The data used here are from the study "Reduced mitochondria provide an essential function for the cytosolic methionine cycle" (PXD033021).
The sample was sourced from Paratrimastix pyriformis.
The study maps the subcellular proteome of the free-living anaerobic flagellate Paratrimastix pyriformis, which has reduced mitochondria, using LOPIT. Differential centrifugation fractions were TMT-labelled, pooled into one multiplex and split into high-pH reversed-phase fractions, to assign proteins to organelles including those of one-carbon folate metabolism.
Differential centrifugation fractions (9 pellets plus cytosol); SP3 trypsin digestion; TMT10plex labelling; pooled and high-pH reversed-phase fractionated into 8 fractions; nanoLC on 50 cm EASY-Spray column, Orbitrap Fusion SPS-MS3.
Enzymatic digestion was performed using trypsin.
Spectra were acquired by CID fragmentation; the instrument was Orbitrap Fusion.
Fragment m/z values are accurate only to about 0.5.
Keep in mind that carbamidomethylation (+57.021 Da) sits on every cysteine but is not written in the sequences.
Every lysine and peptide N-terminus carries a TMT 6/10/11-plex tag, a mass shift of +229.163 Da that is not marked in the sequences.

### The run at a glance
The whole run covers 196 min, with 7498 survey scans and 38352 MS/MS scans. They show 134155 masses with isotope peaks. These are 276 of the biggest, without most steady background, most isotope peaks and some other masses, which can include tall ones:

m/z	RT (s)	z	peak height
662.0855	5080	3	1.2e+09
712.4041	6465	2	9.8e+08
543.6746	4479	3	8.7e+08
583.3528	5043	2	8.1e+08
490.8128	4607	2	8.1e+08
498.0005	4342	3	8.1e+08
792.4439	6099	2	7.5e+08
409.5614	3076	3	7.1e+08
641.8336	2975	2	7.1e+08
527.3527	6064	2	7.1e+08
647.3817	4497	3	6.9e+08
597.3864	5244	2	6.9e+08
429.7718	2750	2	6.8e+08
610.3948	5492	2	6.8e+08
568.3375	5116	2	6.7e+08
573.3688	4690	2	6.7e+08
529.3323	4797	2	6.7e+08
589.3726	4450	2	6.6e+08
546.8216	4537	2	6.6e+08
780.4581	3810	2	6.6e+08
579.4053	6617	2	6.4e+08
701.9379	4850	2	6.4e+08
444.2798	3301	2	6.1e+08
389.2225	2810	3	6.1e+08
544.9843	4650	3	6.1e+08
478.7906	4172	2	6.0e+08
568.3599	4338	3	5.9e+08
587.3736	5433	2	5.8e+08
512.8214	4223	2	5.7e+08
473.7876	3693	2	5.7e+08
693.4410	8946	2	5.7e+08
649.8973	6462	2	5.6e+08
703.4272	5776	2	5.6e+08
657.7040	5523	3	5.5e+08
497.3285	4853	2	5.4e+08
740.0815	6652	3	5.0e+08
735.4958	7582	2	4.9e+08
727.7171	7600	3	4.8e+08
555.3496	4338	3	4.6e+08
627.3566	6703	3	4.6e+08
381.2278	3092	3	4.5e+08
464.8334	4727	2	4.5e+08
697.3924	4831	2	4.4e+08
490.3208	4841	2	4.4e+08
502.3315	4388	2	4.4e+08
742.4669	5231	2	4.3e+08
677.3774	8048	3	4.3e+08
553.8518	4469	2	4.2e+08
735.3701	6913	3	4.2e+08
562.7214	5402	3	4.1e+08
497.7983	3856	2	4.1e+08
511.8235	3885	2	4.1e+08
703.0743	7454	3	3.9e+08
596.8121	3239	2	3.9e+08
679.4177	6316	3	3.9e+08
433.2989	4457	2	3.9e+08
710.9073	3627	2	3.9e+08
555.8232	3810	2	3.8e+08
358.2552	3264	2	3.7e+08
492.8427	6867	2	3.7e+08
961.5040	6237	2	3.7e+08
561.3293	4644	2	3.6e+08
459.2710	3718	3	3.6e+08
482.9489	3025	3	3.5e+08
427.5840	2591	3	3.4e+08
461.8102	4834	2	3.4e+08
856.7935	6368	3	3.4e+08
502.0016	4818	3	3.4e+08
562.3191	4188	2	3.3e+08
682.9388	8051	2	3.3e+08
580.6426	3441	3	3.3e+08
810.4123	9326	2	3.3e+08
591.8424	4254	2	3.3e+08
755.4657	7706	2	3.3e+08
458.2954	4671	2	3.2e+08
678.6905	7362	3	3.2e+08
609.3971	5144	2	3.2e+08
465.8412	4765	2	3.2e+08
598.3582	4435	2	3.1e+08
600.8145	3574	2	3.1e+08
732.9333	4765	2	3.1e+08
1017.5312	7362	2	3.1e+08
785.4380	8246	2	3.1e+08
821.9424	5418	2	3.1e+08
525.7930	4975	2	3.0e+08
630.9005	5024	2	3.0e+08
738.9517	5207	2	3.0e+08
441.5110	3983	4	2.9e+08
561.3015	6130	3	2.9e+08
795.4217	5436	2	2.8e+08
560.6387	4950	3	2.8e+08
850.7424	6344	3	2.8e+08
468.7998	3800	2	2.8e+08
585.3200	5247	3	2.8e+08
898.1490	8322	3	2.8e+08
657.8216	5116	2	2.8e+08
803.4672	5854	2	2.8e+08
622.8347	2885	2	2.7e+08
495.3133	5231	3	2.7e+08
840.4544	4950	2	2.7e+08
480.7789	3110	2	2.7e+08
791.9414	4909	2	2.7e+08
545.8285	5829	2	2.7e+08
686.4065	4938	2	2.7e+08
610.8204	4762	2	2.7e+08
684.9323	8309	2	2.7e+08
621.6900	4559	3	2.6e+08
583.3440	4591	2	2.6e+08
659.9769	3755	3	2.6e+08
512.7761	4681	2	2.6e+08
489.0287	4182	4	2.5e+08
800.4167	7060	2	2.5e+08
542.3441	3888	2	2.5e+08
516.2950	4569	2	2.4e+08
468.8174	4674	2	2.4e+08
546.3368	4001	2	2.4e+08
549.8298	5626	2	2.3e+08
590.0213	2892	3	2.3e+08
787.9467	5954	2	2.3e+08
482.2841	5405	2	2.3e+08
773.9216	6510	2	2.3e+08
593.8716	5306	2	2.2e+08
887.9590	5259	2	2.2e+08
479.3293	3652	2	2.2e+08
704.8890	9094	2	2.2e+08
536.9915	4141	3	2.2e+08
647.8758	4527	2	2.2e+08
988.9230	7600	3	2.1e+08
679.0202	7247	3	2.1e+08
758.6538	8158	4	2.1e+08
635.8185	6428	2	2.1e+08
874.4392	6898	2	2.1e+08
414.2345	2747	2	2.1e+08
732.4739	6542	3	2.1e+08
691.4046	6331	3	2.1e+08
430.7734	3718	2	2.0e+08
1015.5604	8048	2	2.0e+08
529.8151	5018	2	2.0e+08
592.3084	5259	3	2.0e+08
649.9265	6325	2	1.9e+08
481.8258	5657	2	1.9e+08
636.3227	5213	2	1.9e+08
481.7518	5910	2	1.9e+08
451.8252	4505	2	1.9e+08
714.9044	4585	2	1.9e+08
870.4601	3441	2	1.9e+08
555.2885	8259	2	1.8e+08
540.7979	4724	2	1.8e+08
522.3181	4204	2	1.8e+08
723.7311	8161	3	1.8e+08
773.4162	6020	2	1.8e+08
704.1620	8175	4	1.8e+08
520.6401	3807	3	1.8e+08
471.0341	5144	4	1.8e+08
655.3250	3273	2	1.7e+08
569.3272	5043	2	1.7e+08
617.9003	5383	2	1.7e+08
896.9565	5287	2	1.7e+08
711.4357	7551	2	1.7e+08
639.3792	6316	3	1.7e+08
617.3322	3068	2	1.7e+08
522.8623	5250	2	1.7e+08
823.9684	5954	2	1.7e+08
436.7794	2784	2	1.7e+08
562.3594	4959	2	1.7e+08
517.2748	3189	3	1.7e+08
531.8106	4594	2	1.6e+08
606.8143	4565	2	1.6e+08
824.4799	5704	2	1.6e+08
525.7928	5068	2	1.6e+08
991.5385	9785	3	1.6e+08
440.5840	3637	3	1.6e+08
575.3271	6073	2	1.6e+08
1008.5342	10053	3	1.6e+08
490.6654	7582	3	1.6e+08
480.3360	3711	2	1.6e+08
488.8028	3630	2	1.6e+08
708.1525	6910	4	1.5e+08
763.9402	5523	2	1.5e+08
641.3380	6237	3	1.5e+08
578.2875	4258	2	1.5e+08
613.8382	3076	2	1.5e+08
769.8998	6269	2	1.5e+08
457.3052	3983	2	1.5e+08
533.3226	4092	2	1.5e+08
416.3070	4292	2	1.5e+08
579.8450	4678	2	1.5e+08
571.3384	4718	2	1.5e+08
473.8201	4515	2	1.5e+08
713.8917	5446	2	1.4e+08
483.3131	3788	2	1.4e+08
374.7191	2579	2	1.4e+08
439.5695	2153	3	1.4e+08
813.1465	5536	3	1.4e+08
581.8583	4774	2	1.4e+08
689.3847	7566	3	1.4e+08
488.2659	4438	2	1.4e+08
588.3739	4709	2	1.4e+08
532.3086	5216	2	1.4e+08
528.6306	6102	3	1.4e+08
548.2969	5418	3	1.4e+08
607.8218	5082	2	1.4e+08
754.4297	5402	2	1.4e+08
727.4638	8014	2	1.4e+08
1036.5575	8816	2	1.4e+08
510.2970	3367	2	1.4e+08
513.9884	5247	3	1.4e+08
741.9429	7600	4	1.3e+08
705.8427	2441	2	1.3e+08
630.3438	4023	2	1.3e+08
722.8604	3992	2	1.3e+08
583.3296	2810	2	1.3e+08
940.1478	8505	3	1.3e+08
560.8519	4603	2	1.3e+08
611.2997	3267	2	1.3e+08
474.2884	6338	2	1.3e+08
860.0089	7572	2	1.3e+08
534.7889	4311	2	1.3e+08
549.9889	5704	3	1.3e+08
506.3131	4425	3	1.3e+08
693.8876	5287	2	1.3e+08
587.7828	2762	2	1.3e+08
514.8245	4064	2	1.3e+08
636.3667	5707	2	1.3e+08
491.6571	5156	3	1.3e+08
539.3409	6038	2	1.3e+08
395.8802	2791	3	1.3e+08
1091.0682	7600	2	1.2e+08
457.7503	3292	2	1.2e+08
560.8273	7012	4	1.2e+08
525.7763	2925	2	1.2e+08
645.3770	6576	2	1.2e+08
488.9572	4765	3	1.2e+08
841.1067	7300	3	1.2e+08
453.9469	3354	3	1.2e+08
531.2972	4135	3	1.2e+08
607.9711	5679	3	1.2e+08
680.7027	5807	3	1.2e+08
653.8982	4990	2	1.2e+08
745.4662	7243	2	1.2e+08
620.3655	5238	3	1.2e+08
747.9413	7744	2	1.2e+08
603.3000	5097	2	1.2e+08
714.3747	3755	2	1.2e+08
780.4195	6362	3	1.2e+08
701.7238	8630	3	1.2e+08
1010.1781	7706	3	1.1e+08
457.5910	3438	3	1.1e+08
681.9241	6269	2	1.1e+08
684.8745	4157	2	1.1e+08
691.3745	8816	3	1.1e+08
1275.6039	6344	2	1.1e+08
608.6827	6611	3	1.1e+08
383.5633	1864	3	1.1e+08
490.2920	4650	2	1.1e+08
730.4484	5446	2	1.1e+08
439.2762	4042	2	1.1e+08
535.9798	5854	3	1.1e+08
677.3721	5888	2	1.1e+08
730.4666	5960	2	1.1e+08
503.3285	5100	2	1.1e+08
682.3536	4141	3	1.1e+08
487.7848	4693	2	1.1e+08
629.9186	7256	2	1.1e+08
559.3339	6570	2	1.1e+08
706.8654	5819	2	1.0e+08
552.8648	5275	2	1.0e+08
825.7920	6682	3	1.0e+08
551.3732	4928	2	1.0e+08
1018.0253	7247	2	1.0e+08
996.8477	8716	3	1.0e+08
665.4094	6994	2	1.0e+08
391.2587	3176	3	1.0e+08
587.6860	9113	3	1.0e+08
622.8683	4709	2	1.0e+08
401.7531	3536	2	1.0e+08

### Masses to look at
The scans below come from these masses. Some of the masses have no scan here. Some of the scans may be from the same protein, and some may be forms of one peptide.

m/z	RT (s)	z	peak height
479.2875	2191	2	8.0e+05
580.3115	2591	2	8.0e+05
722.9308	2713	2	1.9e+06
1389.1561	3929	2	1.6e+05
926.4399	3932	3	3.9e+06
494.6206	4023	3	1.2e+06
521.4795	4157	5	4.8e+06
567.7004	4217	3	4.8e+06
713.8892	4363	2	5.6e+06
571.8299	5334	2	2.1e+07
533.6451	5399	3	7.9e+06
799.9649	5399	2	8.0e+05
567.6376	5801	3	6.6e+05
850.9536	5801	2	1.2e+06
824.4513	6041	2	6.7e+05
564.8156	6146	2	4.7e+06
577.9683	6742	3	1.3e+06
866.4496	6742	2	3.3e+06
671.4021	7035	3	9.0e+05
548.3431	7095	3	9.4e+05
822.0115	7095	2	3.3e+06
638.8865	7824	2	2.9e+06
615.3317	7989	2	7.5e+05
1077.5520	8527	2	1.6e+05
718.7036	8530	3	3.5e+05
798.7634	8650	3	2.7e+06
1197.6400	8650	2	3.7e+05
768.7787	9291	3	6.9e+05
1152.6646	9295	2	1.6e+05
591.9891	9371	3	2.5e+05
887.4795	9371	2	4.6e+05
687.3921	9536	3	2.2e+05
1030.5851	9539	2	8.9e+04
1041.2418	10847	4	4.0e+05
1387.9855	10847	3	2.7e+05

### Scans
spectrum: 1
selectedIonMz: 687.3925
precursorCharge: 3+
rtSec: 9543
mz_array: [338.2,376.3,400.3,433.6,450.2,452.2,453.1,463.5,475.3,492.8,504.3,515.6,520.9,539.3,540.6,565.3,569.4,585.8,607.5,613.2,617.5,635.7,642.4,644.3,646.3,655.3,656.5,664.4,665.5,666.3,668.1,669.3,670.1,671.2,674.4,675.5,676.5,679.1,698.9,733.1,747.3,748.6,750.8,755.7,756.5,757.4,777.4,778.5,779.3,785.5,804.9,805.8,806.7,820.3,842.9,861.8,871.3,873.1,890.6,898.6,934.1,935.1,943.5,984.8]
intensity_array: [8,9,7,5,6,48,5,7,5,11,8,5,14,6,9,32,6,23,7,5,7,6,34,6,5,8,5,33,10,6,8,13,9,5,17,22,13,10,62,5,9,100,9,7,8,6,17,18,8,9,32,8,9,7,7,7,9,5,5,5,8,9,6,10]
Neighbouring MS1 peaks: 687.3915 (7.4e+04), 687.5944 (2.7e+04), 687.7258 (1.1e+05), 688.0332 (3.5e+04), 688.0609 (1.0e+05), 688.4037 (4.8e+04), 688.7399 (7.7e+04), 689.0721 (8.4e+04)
Best candidate: VLQDDALGELLVLNYR (99%)
Source protein: Glycosyl group 1 family protein (PAPYR_8754, A0ABQ8UA14)
What each peak is: 338.2 (y2), 452.2 (y3), 565.3 (y4), 664.4 (y5), 777.4 (y6), 890.6 (y7), 871.3 (b6), 492.8 (b7²⁺), 585.8 (b9²⁺), 642.4 (b10²⁺), 698.9 (b11²⁺), 748.6 (b12²⁺), 804.9 (b13²⁺), 943.5 (b15²⁺), 646.3 (y5-H2O), 453.1 (y3 isotope), 665.5 (y5 isotope)

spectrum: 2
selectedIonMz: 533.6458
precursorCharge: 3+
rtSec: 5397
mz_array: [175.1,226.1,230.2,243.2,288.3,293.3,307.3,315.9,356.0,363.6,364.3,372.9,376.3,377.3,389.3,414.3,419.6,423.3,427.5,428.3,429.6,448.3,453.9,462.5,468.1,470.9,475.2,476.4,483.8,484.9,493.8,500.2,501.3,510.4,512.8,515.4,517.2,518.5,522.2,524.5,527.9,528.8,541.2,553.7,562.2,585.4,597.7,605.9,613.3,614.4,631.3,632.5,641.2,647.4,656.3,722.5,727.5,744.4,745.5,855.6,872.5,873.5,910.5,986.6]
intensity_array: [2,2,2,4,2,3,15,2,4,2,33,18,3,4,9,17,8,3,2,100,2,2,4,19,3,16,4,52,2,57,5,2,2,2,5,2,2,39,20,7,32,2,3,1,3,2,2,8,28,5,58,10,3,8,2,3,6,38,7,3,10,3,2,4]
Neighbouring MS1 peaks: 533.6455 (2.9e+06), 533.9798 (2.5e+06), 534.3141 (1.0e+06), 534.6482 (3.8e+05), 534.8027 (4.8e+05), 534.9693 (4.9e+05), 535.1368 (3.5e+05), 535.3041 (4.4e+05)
Best candidate: FVHNQLIETLR (99%)
Source protein: Glycosyl group 1 family protein (PAPYR_8754, A0ABQ8UA14)
What each peak is: 175.1 (y1), 389.3 (y3), 518.5 (y4), 631.3 (y5), 744.4 (y6), 372.9 (y6²⁺), 872.5 (y7), 986.6 (y8), 493.8 (y8²⁺), 562.2 (y9²⁺), 377.3 (b1), 476.4 (b2), 613.3 (b3), 364.3 (b4²⁺), 428.3 (b5²⁺), 484.9 (b6²⁺), 605.9 (b8²⁺), 647.4 (b9-H2O²⁺), 585.4 (a3), 307.3 (b3²⁺ or y5-H2O²⁺), 419.6 (b5-H2O²⁺ or b5-NH3²⁺), 527.9 (precursor-H2O³⁺), 632.5 (y5 isotope), 745.5 (y6 isotope), 873.5 (y7 isotope)

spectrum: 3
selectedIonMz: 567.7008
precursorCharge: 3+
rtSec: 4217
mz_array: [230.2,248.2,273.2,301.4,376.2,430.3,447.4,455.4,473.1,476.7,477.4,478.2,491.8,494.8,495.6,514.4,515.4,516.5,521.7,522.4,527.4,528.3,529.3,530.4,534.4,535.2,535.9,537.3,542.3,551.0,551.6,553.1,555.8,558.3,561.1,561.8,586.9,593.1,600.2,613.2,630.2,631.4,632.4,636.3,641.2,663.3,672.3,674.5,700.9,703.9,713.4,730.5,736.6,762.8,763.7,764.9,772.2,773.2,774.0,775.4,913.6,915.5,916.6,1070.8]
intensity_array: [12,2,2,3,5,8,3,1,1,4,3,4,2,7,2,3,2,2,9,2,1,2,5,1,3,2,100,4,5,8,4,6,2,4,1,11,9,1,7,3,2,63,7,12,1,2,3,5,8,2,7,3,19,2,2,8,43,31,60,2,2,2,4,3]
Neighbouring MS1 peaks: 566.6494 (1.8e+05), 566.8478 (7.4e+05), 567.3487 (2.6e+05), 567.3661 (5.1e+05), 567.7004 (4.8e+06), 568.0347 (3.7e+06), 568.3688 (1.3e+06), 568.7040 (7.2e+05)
Best candidate: AEVALKPGTK (99%)
Source protein: ATP-dependent RNA helicase (PAPYR_5797, A0ABQ8UGN2)
What each peak is: 376.2 (y1), 477.4 (y2), 534.4 (y3), 631.4 (y4), 494.8 (y5²⁺), 586.9 (y7²⁺), 636.3 (y8²⁺), 700.9 (y9²⁺), 430.3 (b2), 529.3 (b3), 600.2 (b4), 713.4 (b5), 1070.8 (b6), 535.9 (b6²⁺), 273.2 (a1), 561.8 (precursor-H2O³⁺), 530.4 (b3 isotope), 632.4 (y4 isotope)

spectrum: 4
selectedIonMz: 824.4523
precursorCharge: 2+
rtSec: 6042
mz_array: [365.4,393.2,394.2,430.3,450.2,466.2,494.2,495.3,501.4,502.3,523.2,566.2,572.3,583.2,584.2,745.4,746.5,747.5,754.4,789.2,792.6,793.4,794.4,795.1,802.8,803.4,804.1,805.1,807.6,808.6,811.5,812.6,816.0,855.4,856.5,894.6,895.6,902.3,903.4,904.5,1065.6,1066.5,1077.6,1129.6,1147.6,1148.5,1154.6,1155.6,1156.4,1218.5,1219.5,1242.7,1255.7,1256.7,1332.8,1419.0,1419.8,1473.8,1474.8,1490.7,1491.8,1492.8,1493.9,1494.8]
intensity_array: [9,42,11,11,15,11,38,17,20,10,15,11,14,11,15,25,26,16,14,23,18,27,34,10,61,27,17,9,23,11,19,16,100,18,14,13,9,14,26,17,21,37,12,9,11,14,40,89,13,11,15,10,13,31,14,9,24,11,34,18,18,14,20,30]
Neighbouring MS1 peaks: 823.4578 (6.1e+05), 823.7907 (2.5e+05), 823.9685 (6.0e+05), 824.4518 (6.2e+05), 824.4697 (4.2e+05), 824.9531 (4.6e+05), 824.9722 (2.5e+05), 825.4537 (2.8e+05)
Best candidate: YTPYTPLPPVDR (80%)
Source protein: Protein kinase domain-containing protein (PAPYR_4610, A0ABQ8UP85), if the peptide is right
What each peak is: 583.2 (y5), 793.4 (y7), 894.6 (y8), 1154.6 (y10), 1255.7 (y11), 393.2 (b1), 494.2 (b2), 754.4 (b4), 855.4 (b5), 1065.6 (b7), 1473.8 (b11), 466.2 (a2), 394.2 (b1 isotope), 895.6 (y8 isotope)

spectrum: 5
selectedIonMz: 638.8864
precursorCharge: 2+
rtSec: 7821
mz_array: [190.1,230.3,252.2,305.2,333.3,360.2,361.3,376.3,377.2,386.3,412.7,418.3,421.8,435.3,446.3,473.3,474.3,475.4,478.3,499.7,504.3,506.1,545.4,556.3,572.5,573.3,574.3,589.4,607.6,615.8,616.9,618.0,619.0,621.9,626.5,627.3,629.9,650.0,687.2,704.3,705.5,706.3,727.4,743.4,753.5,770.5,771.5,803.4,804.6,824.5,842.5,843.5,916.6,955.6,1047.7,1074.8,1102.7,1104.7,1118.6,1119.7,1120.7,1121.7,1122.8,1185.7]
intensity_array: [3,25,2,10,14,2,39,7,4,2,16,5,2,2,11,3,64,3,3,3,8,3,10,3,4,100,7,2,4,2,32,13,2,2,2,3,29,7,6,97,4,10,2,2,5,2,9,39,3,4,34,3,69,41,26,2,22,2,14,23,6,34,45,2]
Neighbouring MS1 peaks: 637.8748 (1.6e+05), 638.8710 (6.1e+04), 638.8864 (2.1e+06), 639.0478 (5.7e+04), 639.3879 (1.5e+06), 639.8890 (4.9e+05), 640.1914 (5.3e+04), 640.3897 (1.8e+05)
Best candidate: MLVPTALFR (99%)
Source protein: ATP-dependent RNA helicase (PAPYR_5797, A0ABQ8UGN2)
What each peak is: 435.3 (y3), 704.3 (y6), 803.4 (y7), 916.6 (y8), 361.3 (b1), 474.3 (b2), 573.3 (b3), 771.5 (b5), 842.5 (b6), 955.6 (b7), 1102.7 (b8), 305.2 (y2-NH3), 418.3 (y3-NH3), 589.4 (y5-H2O), 753.5 (b5-H2O), 824.5 (b6-H2O), 333.3 (a1), 446.3 (a2), 545.4 (a3), 629.9 (precursor-H2O²⁺), 475.4 (b2 isotope), 574.3 (b3 isotope), 705.5 (y6 isotope), 804.6 (y7 isotope), 843.5 (b6 isotope)

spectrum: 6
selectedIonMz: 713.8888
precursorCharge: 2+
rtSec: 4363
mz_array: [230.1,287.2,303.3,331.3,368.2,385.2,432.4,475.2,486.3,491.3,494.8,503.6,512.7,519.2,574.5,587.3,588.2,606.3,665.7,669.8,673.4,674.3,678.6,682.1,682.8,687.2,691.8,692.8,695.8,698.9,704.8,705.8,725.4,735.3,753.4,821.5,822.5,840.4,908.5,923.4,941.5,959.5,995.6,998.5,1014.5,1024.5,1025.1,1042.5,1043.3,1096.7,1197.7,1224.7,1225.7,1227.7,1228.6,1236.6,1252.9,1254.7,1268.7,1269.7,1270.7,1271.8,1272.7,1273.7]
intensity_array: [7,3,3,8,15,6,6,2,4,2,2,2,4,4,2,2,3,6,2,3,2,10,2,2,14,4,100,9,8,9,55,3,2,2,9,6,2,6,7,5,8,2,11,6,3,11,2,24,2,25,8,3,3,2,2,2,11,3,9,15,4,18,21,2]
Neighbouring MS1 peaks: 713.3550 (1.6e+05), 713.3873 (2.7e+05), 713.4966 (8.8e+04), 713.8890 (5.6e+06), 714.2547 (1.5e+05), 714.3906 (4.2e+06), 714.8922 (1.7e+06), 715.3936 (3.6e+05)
Best candidate: TTSSFSTTPLR (99%)
Source protein: ATP-dependent RNA helicase (PAPYR_5797, A0ABQ8UGN2)
What each peak is: 385.2 (y3), 486.3 (y4), 587.3 (y5), 674.3 (y6), 821.5 (y7), 908.5 (y8), 995.6 (y9), 1096.7 (y10), 331.3 (b1), 432.4 (b2), 519.2 (b3), 606.3 (b4), 753.4 (b5), 840.4 (b6), 941.5 (b7), 1042.5 (b8), 1252.9 (b10), 923.4 (b7-H2O), 1024.5 (b8-H2O), 303.3 (a1), 1014.5 (a8), 1224.7 (a10), 704.8 (precursor-H2O²⁺)

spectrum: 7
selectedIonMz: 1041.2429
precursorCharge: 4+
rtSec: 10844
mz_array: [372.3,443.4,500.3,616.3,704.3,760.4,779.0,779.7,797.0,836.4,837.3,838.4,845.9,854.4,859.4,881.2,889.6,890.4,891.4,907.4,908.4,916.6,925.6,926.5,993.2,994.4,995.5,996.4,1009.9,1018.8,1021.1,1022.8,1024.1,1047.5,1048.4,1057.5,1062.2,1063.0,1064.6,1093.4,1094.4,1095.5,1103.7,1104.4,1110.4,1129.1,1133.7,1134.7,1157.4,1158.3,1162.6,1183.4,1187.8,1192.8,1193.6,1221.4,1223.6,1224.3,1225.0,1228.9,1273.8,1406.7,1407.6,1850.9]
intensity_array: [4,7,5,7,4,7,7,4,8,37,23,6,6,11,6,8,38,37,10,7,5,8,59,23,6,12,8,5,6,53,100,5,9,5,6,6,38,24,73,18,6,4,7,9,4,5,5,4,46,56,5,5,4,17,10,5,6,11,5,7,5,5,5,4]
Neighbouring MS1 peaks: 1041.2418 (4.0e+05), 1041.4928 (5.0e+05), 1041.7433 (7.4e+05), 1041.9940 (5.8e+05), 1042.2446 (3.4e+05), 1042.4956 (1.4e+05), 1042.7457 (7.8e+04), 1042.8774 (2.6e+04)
Best candidate: AAAGPYESADDEDADAAWSPLLDPAQLVVSAGYYDYR (90%)
Source protein: Glycosyl group 1 family protein (PAPYR_8754, A0ABQ8UA14)
What each peak is: 616.3 (y4), 836.4 (y6), 907.4 (y7), 994.4 (y8), 1093.4 (y9), 1157.4 (y20²⁺), 1192.8 (y21²⁺), 372.3 (b2), 443.4 (b3), 500.3 (b4), 760.4 (b6), 889.6 (b7), 1047.5 (b9), 1162.6 (b10), 1406.7 (b12), 797.0 (b14²⁺), 854.4 (b15²⁺), 925.6 (b17²⁺), 1018.8 (b18²⁺), 1062.2 (b19²⁺), 1223.6 (b22²⁺), 1158.3 (b21-H2O²⁺), 837.3 (y6 isotope), 908.4 (y7 isotope), 995.5 (y8 isotope), 1094.4 (y9 isotope), 1407.6 (b12 isotope)

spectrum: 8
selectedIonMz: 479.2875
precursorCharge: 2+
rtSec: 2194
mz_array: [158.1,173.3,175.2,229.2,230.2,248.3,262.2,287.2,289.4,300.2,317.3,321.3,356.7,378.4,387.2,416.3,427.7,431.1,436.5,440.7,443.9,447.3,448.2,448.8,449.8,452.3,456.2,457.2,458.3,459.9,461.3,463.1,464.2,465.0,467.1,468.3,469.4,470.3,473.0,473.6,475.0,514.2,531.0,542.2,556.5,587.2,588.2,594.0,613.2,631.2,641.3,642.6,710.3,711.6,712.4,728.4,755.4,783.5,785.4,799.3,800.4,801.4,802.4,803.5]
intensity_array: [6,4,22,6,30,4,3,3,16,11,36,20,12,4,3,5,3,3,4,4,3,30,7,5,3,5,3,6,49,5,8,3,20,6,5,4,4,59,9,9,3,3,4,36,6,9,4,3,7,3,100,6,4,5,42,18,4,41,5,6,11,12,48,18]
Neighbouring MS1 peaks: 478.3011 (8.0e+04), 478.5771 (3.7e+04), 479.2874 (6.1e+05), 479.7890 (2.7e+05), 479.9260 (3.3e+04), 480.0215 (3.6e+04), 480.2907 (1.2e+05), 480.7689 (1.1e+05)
Best candidate: SPQVAAR (50%)
Source protein: Glycosyl group 1 family protein (PAPYR_8754, A0ABQ8UA14), if the peptide is right
What each peak is: 175.2 (y1), 416.3 (y4), 641.3 (y6), 321.3 (y6²⁺), 542.2 (b3), 712.4 (b5), 783.5 (b6), 158.1 (y1-NH3), 229.2 (y2-NH3), 300.2 (y3-NH3), 289.4 (a1), 514.2 (a3), 317.3 (y3 or b1), 470.3 (precursor-H2O²⁺)

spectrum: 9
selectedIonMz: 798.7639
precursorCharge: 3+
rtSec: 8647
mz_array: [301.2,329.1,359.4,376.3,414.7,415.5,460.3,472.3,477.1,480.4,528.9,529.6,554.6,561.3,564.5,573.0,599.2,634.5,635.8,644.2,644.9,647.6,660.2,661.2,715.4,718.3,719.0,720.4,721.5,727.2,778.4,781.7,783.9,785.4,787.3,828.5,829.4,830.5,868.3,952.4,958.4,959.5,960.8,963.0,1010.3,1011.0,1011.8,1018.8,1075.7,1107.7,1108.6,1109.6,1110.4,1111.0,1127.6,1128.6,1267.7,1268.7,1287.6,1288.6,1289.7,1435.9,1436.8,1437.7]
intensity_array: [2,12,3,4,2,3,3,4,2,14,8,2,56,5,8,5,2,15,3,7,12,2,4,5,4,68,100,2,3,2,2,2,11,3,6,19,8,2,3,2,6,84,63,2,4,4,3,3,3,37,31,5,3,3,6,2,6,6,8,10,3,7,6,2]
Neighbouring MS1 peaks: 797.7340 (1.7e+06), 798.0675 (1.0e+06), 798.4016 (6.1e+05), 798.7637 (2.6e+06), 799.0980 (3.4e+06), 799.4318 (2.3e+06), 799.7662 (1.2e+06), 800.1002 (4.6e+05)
Best candidate: ETTPGLMPACPPQLAEILAR (99%)
Source protein: Glycosyl group 1 family protein (PAPYR_8754, A0ABQ8UA14)
What each peak is: 472.3 (y4), 785.4 (y7), 1107.7 (y10), 554.6 (y10²⁺), 1267.7 (y11), 634.5 (y11²⁺), 718.3 (y13²⁺), 783.9 (y14²⁺), 460.3 (b2), 561.3 (b3), 715.4 (b5), 828.5 (b6), 959.5 (b7), 480.4 (b7²⁺), 1127.6 (b9), 564.5 (b9²⁺), 1287.6 (b10), 829.4 (b6 isotope), 1108.6 (y10 isotope), 1128.6 (b9 isotope), 1268.7 (y11 isotope)

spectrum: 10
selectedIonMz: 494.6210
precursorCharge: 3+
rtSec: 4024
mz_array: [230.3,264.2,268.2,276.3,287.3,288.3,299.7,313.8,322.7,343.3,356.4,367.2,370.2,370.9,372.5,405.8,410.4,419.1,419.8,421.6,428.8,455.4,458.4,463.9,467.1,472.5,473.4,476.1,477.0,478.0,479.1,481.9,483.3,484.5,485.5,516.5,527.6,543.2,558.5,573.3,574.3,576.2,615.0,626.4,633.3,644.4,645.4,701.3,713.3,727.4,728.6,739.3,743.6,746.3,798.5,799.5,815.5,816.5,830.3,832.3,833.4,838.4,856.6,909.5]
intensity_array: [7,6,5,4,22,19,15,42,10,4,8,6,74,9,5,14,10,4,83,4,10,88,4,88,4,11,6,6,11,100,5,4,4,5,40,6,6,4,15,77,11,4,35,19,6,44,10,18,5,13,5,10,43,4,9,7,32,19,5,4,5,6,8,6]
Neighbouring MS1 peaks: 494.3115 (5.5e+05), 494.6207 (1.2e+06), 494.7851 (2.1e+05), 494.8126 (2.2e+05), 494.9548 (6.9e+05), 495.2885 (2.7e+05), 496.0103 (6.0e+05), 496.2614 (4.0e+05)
Best candidate: HCVLVAPSTLR (99%)
Source protein: ATP-dependent RNA helicase (PAPYR_5797, A0ABQ8UGN2)
What each peak is: 573.3 (y5), 287.3 (y5²⁺), 644.4 (y6), 322.7 (y6²⁺), 743.6 (y7), 856.6 (y8), 428.8 (y8²⁺), 558.5 (y10²⁺), 367.2 (b1), 626.4 (b3), 739.3 (b4), 370.2 (b4²⁺), 419.8 (b5²⁺), 909.5 (b6), 455.4 (b6²⁺), 458.4 (y4-H2O), 574.3 (y5 isotope), 645.4 (y6 isotope)

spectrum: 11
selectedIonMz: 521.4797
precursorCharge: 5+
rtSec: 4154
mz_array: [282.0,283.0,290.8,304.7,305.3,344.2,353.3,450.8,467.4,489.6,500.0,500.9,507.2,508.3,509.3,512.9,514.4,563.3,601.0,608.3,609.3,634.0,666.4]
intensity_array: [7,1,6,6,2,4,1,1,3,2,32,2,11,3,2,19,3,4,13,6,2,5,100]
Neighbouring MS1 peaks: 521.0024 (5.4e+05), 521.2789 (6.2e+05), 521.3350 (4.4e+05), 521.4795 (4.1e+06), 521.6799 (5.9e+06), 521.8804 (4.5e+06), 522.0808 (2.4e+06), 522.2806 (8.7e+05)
Best candidate: no confident match

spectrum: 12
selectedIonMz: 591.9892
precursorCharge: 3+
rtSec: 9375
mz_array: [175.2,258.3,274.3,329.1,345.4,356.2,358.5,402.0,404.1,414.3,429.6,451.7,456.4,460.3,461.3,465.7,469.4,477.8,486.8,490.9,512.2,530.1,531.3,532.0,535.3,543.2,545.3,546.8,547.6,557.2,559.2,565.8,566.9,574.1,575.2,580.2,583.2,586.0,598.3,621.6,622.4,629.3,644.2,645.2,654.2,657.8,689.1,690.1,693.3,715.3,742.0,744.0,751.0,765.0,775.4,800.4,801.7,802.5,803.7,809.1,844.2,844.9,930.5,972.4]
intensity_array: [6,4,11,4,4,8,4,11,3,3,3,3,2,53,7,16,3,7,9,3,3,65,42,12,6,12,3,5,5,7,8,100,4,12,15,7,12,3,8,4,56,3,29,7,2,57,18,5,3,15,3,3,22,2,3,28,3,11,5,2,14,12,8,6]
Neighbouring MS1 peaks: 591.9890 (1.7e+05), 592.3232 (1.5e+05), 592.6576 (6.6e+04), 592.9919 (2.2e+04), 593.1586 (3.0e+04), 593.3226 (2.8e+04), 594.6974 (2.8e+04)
Best candidate: ALDCLQEALAWVR (99%)
Source protein: Protein kinase domain-containing protein (PAPYR_4610, A0ABQ8UP85)
What each peak is: 175.2 (y1), 274.3 (y2), 460.3 (y3), 644.2 (y5), 715.3 (y6), 844.2 (y7), 972.4 (y8), 486.8 (y8²⁺), 543.2 (y9²⁺), 414.3 (b2), 689.1 (b4), 802.5 (b5), 930.5 (b6), 465.7 (b6²⁺), 530.1 (b7²⁺), 565.8 (b8²⁺), 622.4 (b9²⁺), 657.8 (b10²⁺), 751.0 (b11²⁺), 800.4 (b12²⁺), 461.3 (y3 isotope), 645.2 (y5 isotope), 690.1 (b4 isotope), 803.7 (b5 isotope)

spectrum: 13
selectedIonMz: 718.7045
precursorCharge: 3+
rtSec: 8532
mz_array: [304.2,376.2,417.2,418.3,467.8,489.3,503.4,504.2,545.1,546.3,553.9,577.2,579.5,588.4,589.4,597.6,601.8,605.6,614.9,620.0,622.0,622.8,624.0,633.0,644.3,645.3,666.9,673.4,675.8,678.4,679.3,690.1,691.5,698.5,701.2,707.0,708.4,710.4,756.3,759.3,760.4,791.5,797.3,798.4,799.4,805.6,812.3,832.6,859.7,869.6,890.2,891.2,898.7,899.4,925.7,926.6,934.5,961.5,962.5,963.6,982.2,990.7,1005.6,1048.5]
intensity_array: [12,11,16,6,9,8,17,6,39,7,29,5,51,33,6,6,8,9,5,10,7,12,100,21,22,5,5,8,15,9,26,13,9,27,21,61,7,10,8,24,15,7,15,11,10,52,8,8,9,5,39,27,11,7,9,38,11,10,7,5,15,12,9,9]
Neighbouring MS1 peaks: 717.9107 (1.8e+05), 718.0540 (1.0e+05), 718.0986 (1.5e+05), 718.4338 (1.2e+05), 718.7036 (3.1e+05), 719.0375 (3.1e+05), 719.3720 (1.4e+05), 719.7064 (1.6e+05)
Best candidate: YALLDEATSAMDVQLER (99%)
Source protein: Cathepsin D (PAPYR_3404, A0ABQ8US88)
What each peak is: 304.2 (y2), 417.2 (y3), 545.1 (y4), 644.3 (y5), 759.3 (y6), 890.2 (y7), 961.5 (y8), 1048.5 (y9), 577.2 (b3), 934.5 (b6), 1005.6 (b7), 553.9 (b8²⁺), 633.0 (b10²⁺), 698.5 (b11²⁺), 756.3 (b12²⁺), 869.6 (b14²⁺), 925.7 (b15²⁺), 990.7 (b16²⁺), 588.4 (b9-H2O²⁺), 624.0 (b10-H2O²⁺), 805.6 (b13²⁺ or b5), 418.3 (y3 isotope), 546.3 (y4 isotope), 645.3 (y5 isotope), 760.4 (y6 isotope), 891.2 (y7 isotope), 962.5 (y8 isotope)

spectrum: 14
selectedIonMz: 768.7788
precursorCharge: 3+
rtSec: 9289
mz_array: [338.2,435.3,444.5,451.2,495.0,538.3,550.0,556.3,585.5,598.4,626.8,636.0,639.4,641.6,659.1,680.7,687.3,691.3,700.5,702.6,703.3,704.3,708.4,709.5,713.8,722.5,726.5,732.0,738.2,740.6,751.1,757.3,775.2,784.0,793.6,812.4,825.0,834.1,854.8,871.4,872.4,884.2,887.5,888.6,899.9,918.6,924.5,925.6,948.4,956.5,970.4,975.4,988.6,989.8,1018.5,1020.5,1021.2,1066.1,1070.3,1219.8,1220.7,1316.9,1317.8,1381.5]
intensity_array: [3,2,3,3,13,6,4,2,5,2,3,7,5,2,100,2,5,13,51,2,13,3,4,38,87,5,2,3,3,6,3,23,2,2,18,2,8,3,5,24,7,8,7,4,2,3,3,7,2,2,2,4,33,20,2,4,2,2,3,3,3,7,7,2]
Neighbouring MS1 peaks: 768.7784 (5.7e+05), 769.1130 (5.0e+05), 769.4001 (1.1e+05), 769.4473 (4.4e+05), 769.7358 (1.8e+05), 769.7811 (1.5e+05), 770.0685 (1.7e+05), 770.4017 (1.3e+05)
Best candidate: QVVMSLTPPVVVSVTSLYR (99%)
Source protein: Glycosyl group 1 family protein (PAPYR_8754, A0ABQ8UA14)
What each peak is: 338.2 (y2), 451.2 (y3), 538.3 (y4), 639.4 (y5), 1219.8 (y11), 659.1 (y12²⁺), 709.5 (y13²⁺), 556.3 (b3), 887.5 (b6), 988.6 (b7), 495.0 (b7²⁺), 641.6 (b10²⁺), 691.3 (b11²⁺), 740.6 (b12²⁺), 784.0 (b13²⁺), 884.2 (b15²⁺), 700.5 (y13-H2O²⁺), 888.6 (b6 isotope)

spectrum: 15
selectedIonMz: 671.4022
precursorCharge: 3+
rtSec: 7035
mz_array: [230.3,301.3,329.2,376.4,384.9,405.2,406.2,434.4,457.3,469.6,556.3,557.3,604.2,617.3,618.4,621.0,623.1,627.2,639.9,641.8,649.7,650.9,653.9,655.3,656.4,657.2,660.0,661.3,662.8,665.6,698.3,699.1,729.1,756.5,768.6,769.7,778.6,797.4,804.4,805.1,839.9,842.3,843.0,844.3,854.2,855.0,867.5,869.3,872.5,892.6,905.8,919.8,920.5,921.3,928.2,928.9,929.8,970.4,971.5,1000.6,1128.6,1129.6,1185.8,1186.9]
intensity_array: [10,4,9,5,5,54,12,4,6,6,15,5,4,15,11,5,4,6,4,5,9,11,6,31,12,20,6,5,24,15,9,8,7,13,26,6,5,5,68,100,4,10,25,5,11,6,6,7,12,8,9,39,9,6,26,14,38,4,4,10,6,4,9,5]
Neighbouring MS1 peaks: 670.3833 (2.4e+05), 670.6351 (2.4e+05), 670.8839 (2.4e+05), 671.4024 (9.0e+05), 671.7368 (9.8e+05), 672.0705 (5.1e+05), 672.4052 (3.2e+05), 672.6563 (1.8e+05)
Best candidate: VQVVLVSATLRPDVMR (99%)
Source protein: ATP-dependent RNA helicase (PAPYR_5797, A0ABQ8UGN2)
What each peak is: 405.2 (y3), 617.3 (y5), 729.1 (y13²⁺), 778.6 (y14²⁺), 842.3 (y15²⁺), 329.2 (b1), 457.3 (b2), 556.3 (b3), 655.3 (b4), 867.5 (b6), 698.3 (b11²⁺), 804.4 (b13²⁺), 854.2 (b14²⁺), 919.8 (b15²⁺), 1128.6 (y10-NH3), 665.6 (precursor-H2O³⁺), 406.2 (y3 isotope), 557.3 (b3 isotope), 656.4 (b4 isotope), 1129.6 (y10-NH3 isotope)

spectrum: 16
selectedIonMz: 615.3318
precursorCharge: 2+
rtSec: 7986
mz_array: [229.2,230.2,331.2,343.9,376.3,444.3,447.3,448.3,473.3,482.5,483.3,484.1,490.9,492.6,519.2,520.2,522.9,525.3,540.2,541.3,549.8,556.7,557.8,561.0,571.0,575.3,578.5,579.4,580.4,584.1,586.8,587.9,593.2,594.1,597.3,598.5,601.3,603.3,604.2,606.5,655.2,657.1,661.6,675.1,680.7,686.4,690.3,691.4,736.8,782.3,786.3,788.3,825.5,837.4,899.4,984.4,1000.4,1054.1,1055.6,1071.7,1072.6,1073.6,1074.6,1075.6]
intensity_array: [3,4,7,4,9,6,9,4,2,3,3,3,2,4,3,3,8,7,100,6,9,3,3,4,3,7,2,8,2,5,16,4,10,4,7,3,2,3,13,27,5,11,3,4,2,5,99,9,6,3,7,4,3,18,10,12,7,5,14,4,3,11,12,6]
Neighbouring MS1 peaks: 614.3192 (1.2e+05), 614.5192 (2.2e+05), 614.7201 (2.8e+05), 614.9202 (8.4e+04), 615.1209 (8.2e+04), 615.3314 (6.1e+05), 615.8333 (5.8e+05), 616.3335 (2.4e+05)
Best candidate: TLMDFFAR (99%)
Source protein: E3 ubiquitin-protein ligase (PAPYR_2311, A0ABQ8UQ38)
What each peak is: 540.2 (y4), 655.2 (y5), 786.3 (y6), 899.4 (y7), 331.2 (b1), 444.3 (b2), 575.3 (b3), 690.3 (b4), 837.4 (b5), 984.4 (b6), 1055.6 (b7), 606.5 (precursor-H2O²⁺), 541.3 (y4 isotope), 691.4 (b4 isotope)

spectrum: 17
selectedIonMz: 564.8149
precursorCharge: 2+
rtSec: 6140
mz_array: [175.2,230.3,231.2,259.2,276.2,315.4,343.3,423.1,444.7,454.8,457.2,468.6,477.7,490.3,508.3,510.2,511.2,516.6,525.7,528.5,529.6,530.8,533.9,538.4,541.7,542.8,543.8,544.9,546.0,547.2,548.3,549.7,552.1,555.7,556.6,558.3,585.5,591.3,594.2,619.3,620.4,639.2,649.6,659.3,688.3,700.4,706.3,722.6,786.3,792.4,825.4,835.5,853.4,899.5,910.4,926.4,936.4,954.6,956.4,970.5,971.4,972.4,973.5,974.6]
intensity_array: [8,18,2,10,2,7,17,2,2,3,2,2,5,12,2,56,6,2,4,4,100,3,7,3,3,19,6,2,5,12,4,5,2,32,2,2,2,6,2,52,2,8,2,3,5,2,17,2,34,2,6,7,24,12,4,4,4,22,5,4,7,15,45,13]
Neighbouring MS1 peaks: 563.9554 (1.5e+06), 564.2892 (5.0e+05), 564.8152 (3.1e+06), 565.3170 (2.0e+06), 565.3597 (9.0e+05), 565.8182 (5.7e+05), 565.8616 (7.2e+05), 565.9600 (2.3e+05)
Best candidate: LFESFTR (99%)
Source protein: Glycosyl group 1 family protein (PAPYR_8754, A0ABQ8UA14)
What each peak is: 175.2 (y1), 276.2 (y2), 510.2 (y4), 639.2 (y5), 786.3 (y6), 343.3 (b1), 490.3 (b2), 619.3 (b3), 706.3 (b4), 853.4 (b5), 954.6 (b6), 688.3 (b4-H2O), 835.5 (b5-H2O), 936.4 (b6-H2O), 315.4 (a1), 591.3 (a3), 825.4 (a5), 555.7 (precursor-H2O²⁺), 511.2 (y4 isotope), 620.4 (b3 isotope)

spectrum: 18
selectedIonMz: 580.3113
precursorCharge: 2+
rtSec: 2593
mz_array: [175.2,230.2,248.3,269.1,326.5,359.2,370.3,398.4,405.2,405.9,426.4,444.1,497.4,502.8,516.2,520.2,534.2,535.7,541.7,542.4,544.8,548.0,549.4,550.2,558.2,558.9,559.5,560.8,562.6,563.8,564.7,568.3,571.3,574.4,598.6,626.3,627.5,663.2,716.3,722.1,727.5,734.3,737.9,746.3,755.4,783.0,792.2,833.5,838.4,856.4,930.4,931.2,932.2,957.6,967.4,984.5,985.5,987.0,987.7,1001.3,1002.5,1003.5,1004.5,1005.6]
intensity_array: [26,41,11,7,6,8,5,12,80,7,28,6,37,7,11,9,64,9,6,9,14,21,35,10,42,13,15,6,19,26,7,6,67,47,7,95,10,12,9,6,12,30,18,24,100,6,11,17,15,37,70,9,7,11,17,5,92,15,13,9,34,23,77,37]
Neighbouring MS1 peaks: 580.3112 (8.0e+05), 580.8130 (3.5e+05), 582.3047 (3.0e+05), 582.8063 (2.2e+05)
Best candidate: PVAEETER (99%)
Source protein: Glycosyl group 1 family protein (PAPYR_8754, A0ABQ8UA14)
What each peak is: 175.2 (y1), 405.2 (y3), 534.2 (y4), 663.2 (y5), 734.3 (y6), 833.5 (y7), 426.4 (b2), 497.4 (b3), 626.3 (b4), 755.4 (b5), 856.4 (b6), 985.5 (b7), 516.2 (y4-H2O), 716.3 (y6-H2O), 838.4 (b6-H2O), 967.4 (b7-H2O), 398.4 (a2), 571.3 (precursor-H2O²⁺), 627.5 (b4 isotope)

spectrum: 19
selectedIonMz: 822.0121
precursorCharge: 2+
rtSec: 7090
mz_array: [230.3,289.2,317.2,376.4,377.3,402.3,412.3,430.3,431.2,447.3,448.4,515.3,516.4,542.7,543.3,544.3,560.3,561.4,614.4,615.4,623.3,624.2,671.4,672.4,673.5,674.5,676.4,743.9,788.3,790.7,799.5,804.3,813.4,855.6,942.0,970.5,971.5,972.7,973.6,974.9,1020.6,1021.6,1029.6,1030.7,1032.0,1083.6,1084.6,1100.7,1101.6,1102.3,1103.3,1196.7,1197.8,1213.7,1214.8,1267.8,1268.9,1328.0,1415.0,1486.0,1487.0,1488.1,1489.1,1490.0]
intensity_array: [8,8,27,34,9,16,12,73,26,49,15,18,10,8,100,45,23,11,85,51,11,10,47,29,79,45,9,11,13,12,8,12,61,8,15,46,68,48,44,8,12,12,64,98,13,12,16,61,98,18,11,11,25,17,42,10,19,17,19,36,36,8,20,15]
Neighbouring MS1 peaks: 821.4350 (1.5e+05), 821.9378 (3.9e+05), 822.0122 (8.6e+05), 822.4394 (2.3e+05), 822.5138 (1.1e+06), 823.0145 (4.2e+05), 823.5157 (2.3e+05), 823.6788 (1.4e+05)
Best candidate: SLIAGPSDLIAK (99%)
Source protein: Cathepsin D (PAPYR_3404, A0ABQ8US88)
What each peak is: 376.4 (y1), 447.3 (y2), 560.3 (y3), 673.5 (y4), 1029.6 (y8), 1100.7 (y9), 1213.7 (y10), 317.2 (b1), 430.3 (b2), 543.3 (b3), 614.4 (b4), 671.4 (b5), 855.6 (b7), 970.5 (b8), 1083.6 (b9), 1196.7 (b10), 1267.8 (b11), 412.3 (b2-H2O), 289.2 (a1), 402.3 (a2), 515.3 (a3), 377.3 (y1 isotope), 431.2 (b2 isotope), 448.4 (y2 isotope), 544.3 (b3 isotope), 561.4 (y3 isotope), 674.5 (y4 isotope)

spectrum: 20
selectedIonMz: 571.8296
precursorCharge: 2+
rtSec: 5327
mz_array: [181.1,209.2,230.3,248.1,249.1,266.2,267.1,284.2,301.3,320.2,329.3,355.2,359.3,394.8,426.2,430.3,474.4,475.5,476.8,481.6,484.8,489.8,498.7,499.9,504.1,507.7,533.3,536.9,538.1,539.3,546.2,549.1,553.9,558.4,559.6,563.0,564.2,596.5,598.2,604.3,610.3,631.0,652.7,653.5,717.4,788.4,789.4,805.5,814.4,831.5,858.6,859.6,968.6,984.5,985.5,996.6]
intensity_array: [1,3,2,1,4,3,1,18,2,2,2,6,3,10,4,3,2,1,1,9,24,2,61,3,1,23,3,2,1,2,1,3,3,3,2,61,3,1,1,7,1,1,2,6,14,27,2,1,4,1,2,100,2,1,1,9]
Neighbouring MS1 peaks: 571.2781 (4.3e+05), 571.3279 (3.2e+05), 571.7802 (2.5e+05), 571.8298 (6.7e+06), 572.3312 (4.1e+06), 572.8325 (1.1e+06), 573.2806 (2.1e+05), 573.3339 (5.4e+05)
Best candidate: VGFALAAHQ (99%)
Source protein: Cathepsin D (PAPYR_3404, A0ABQ8US88)
What each peak is: 284.2 (y2), 355.2 (y3), 426.2 (y4), 539.3 (y5), 814.4 (y8), 329.3 (b1), 533.3 (b3), 604.3 (b4), 717.4 (b5), 788.4 (b6), 859.6 (b7), 996.6 (b8), 498.7 (b8²⁺), 968.6 (a8), 563.0 (precursor-H2O²⁺), 789.4 (b6 isotope)

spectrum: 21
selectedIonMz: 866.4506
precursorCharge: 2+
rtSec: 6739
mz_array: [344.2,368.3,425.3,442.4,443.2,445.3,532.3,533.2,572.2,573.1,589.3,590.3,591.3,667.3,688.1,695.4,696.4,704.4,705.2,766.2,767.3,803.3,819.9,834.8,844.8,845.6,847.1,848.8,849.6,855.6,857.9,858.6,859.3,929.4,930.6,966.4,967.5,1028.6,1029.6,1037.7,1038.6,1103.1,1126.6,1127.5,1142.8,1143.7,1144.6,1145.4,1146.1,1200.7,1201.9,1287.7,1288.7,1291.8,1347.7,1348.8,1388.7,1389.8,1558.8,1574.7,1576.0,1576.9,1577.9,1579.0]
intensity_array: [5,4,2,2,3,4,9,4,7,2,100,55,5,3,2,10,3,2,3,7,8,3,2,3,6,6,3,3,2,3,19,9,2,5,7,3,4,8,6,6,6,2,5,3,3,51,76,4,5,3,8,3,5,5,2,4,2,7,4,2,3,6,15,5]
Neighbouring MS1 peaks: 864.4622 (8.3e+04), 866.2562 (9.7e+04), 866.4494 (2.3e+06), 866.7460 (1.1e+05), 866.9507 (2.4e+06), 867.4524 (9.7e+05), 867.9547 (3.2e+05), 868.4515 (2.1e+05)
Best candidate: NTSYAYVDFGPLR (99%)
Source protein: Glycosyl group 1 family protein (PAPYR_8754, A0ABQ8UA14)
What each peak is: 442.4 (y4), 589.3 (y5), 704.4 (y6), 966.4 (y8), 1037.7 (y9), 1200.7 (y10), 1287.7 (y11), 1388.7 (y12), 344.2 (b1), 445.3 (b2), 532.3 (b3), 695.4 (b4), 929.4 (b6), 1028.6 (b7), 1143.7 (b8), 1347.7 (b10), 368.3 (y3-NH3), 425.3 (y4-NH3), 1126.6 (b8-NH3), 667.3 (a4), 533.2 (b3 isotope), 696.4 (b4 isotope), 1029.6 (b7 isotope), 1127.5 (b8-NH3 isotope)

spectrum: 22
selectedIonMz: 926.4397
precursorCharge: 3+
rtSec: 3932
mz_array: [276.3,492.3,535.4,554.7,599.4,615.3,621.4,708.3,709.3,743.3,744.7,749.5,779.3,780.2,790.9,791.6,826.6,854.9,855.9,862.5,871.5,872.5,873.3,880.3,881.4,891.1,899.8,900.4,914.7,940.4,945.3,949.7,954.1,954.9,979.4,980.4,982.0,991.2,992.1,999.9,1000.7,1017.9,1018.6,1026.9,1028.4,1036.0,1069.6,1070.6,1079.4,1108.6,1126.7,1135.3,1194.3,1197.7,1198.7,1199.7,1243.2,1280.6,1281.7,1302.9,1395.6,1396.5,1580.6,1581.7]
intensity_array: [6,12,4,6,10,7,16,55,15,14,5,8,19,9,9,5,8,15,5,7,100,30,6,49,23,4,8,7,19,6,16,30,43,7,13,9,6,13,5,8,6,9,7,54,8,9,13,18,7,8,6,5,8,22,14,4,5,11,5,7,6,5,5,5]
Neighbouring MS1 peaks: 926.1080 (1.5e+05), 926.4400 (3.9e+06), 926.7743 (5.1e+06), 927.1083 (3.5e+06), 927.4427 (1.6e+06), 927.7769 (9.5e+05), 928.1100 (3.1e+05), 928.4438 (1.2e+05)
Best candidate: VGTQQQPTGAGQDGDEVTASETDTR (99%)
Source protein: Glycosyl group 1 family protein (PAPYR_8754, A0ABQ8UA14)
What each peak is: 276.3 (y2), 492.3 (y4), 621.4 (y5), 708.3 (y6), 779.3 (y7), 880.3 (y8), 979.4 (y9), 1108.6 (y10), 554.7 (y10²⁺), 1280.6 (y12), 1395.6 (y13), 1580.6 (y15), 790.9 (y15²⁺), 854.9 (y17²⁺), 954.1 (y19²⁺), 1017.9 (y20²⁺), 615.3 (b4), 743.3 (b5), 871.5 (b6), 1069.6 (b8), 1126.7 (b9), 1197.7 (b10), 599.4 (b10²⁺), 749.5 (b13²⁺), 949.7 (b17²⁺), 999.9 (b18²⁺), 1079.4 (b20²⁺), 1194.3 (b22²⁺), 862.5 (y8-H2O), 891.1 (b16-H2O²⁺), 991.2 (b18-H2O²⁺), 1026.9 (b19-H2O²⁺), 709.3 (y6 isotope), 780.2 (y7 isotope), 872.5 (b6 isotope), 881.4 (y8 isotope), 980.4 (y9 isotope), 1198.7 (b10 isotope), 1281.7 (y12 isotope), 1396.5 (y13 isotope), 1581.7 (y15 isotope)

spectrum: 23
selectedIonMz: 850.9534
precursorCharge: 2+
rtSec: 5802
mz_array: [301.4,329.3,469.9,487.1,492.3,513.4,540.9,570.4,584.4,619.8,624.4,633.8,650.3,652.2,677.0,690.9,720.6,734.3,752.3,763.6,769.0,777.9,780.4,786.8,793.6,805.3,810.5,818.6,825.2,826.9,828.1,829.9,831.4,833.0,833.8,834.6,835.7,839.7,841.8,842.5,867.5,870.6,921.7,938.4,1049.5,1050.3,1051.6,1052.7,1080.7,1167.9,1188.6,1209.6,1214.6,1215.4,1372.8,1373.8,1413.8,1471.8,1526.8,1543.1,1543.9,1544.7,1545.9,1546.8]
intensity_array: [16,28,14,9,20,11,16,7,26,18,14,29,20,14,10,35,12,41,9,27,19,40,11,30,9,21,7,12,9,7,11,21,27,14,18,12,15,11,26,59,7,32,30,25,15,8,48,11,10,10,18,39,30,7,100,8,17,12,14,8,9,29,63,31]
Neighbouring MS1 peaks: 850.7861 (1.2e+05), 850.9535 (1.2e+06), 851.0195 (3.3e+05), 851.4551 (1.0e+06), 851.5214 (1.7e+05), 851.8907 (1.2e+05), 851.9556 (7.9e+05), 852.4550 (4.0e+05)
Best candidate: VYCQSALYAQLR (99%)
Source protein: Glycosyl group 1 family protein (PAPYR_8754, A0ABQ8UA14)
What each peak is: 487.1 (y4), 650.3 (y5), 763.6 (y6), 921.7 (y8), 1049.5 (y9), 1209.6 (y10), 1372.8 (y11), 329.3 (b1), 492.3 (b2), 652.2 (b3), 780.4 (b4), 867.5 (b5), 938.4 (b6), 1051.6 (b7), 1214.6 (b8), 1413.8 (b10), 1526.8 (b11), 301.4 (a1), 624.4 (a3), 752.3 (a4), 841.8 (precursor-H2O²⁺), 1052.7 (b7 isotope), 1215.4 (b8 isotope), 1373.8 (y11 isotope)

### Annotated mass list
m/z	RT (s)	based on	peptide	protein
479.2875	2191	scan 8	SPQVAAR (only a guess)	Glycosyl group 1 family protein (A0ABQ8UA14), if the peptide is right
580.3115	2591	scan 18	PVAEETER	Glycosyl group 1 family protein (A0ABQ8UA14)
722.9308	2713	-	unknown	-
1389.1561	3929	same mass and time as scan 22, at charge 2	VGTQQQPTGAGQDGDEVTASETDTR	Glycosyl group 1 family protein (A0ABQ8UA14)
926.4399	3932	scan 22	VGTQQQPTGAGQDGDEVTASETDTR	Glycosyl group 1 family protein (A0ABQ8UA14)
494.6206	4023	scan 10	HCVLVAPSTLR	ATP-dependent RNA helicase (A0ABQ8UGN2)
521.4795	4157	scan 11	unknown	-
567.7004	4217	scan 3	AEVALKPGTK	ATP-dependent RNA helicase (A0ABQ8UGN2)
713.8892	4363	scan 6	TTSSFSTTPLR	ATP-dependent RNA helicase (A0ABQ8UGN2)
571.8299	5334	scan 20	VGFALAAHQ	Cathepsin D (A0ABQ8US88)
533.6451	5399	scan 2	FVHNQLIETLR	Glycosyl group 1 family protein (A0ABQ8UA14)
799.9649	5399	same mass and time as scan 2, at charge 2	FVHNQLIETLR	Glycosyl group 1 family protein (A0ABQ8UA14)
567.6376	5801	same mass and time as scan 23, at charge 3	VYCQSALYAQLR	Glycosyl group 1 family protein (A0ABQ8UA14)
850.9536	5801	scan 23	VYCQSALYAQLR	Glycosyl group 1 family protein (A0ABQ8UA14)
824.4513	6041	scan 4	YTPYTPLPPVDR (uncertain)	Protein kinase domain-containing protein (A0ABQ8UP85), if the peptide is right
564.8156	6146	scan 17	LFESFTR	Glycosyl group 1 family protein (A0ABQ8UA14)
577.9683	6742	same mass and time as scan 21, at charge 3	NTSYAYVDFGPLR	Glycosyl group 1 family protein (A0ABQ8UA14)
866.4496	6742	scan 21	NTSYAYVDFGPLR	Glycosyl group 1 family protein (A0ABQ8UA14)
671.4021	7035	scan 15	VQVVLVSATLRPDVMR	ATP-dependent RNA helicase (A0ABQ8UGN2)
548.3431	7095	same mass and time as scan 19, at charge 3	SLIAGPSDLIAK	Cathepsin D (A0ABQ8US88)
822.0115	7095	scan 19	SLIAGPSDLIAK	Cathepsin D (A0ABQ8US88)
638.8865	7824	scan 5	MLVPTALFR	ATP-dependent RNA helicase (A0ABQ8UGN2)
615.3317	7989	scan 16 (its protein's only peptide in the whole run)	TLMDFFAR	E3 ubiquitin-protein ligase (A0ABQ8UQ38) (rests on one peptide)
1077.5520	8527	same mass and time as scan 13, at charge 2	YALLDEATSAMDVQLER	Cathepsin D (A0ABQ8US88)
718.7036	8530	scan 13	YALLDEATSAMDVQLER	Cathepsin D (A0ABQ8US88)
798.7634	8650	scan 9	ETTPGLMPACPPQLAEILAR	Glycosyl group 1 family protein (A0ABQ8UA14)
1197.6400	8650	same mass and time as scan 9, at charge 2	ETTPGLMPACPPQLAEILAR	Glycosyl group 1 family protein (A0ABQ8UA14)
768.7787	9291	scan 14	QVVMSLTPPVVVSVTSLYR	Glycosyl group 1 family protein (A0ABQ8UA14)
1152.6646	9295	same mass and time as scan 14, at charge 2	QVVMSLTPPVVVSVTSLYR	Glycosyl group 1 family protein (A0ABQ8UA14)
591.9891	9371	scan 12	ALDCLQEALAWVR	Protein kinase domain-containing protein (A0ABQ8UP85)
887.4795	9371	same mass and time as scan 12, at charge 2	ALDCLQEALAWVR	Protein kinase domain-containing protein (A0ABQ8UP85)
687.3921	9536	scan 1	VLQDDALGELLVLNYR	Glycosyl group 1 family protein (A0ABQ8UA14)
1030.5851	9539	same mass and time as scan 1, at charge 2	VLQDDALGELLVLNYR	Glycosyl group 1 family protein (A0ABQ8UA14)
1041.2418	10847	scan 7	AAAGPYESADDEDADAAWSPLLDPAQLVVSAGYYDYR	Glycosyl group 1 family protein (A0ABQ8UA14)
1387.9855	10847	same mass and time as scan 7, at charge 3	AAAGPYESADDEDADAAWSPLLDPAQLVVSAGYYDYR	Glycosyl group 1 family protein (A0ABQ8UA14)

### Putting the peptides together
- Scans 1, 2, 7, 9, 14, 17, 18, 21, 22 and 23: 10 peptides of Glycosyl group 1 family protein (PAPYR_8754, A0ABQ8UA14). These scans cover residues 429-465, 829-844, 1173-1180, 1566-1622, 1765-1775, 1853-1859, 1874-1893 and 2559-2570 of its 2661 residues. Scan 8 may belong here too.
- Scans 3, 5, 6, 10 and 15: 5 peptides of ATP-dependent RNA helicase (PAPYR_5797, A0ABQ8UGN2). These scans cover residues 416-426, 490-505, 553-563, 573-582 and 650-658 of its 928 residues.
- Scans 13, 19 and 20: 3 peptides of Cathepsin D (PAPYR_3404, A0ABQ8US88). These scans cover residues 437-453, 1563-1574 and 1660-1668 of its 1668 residues.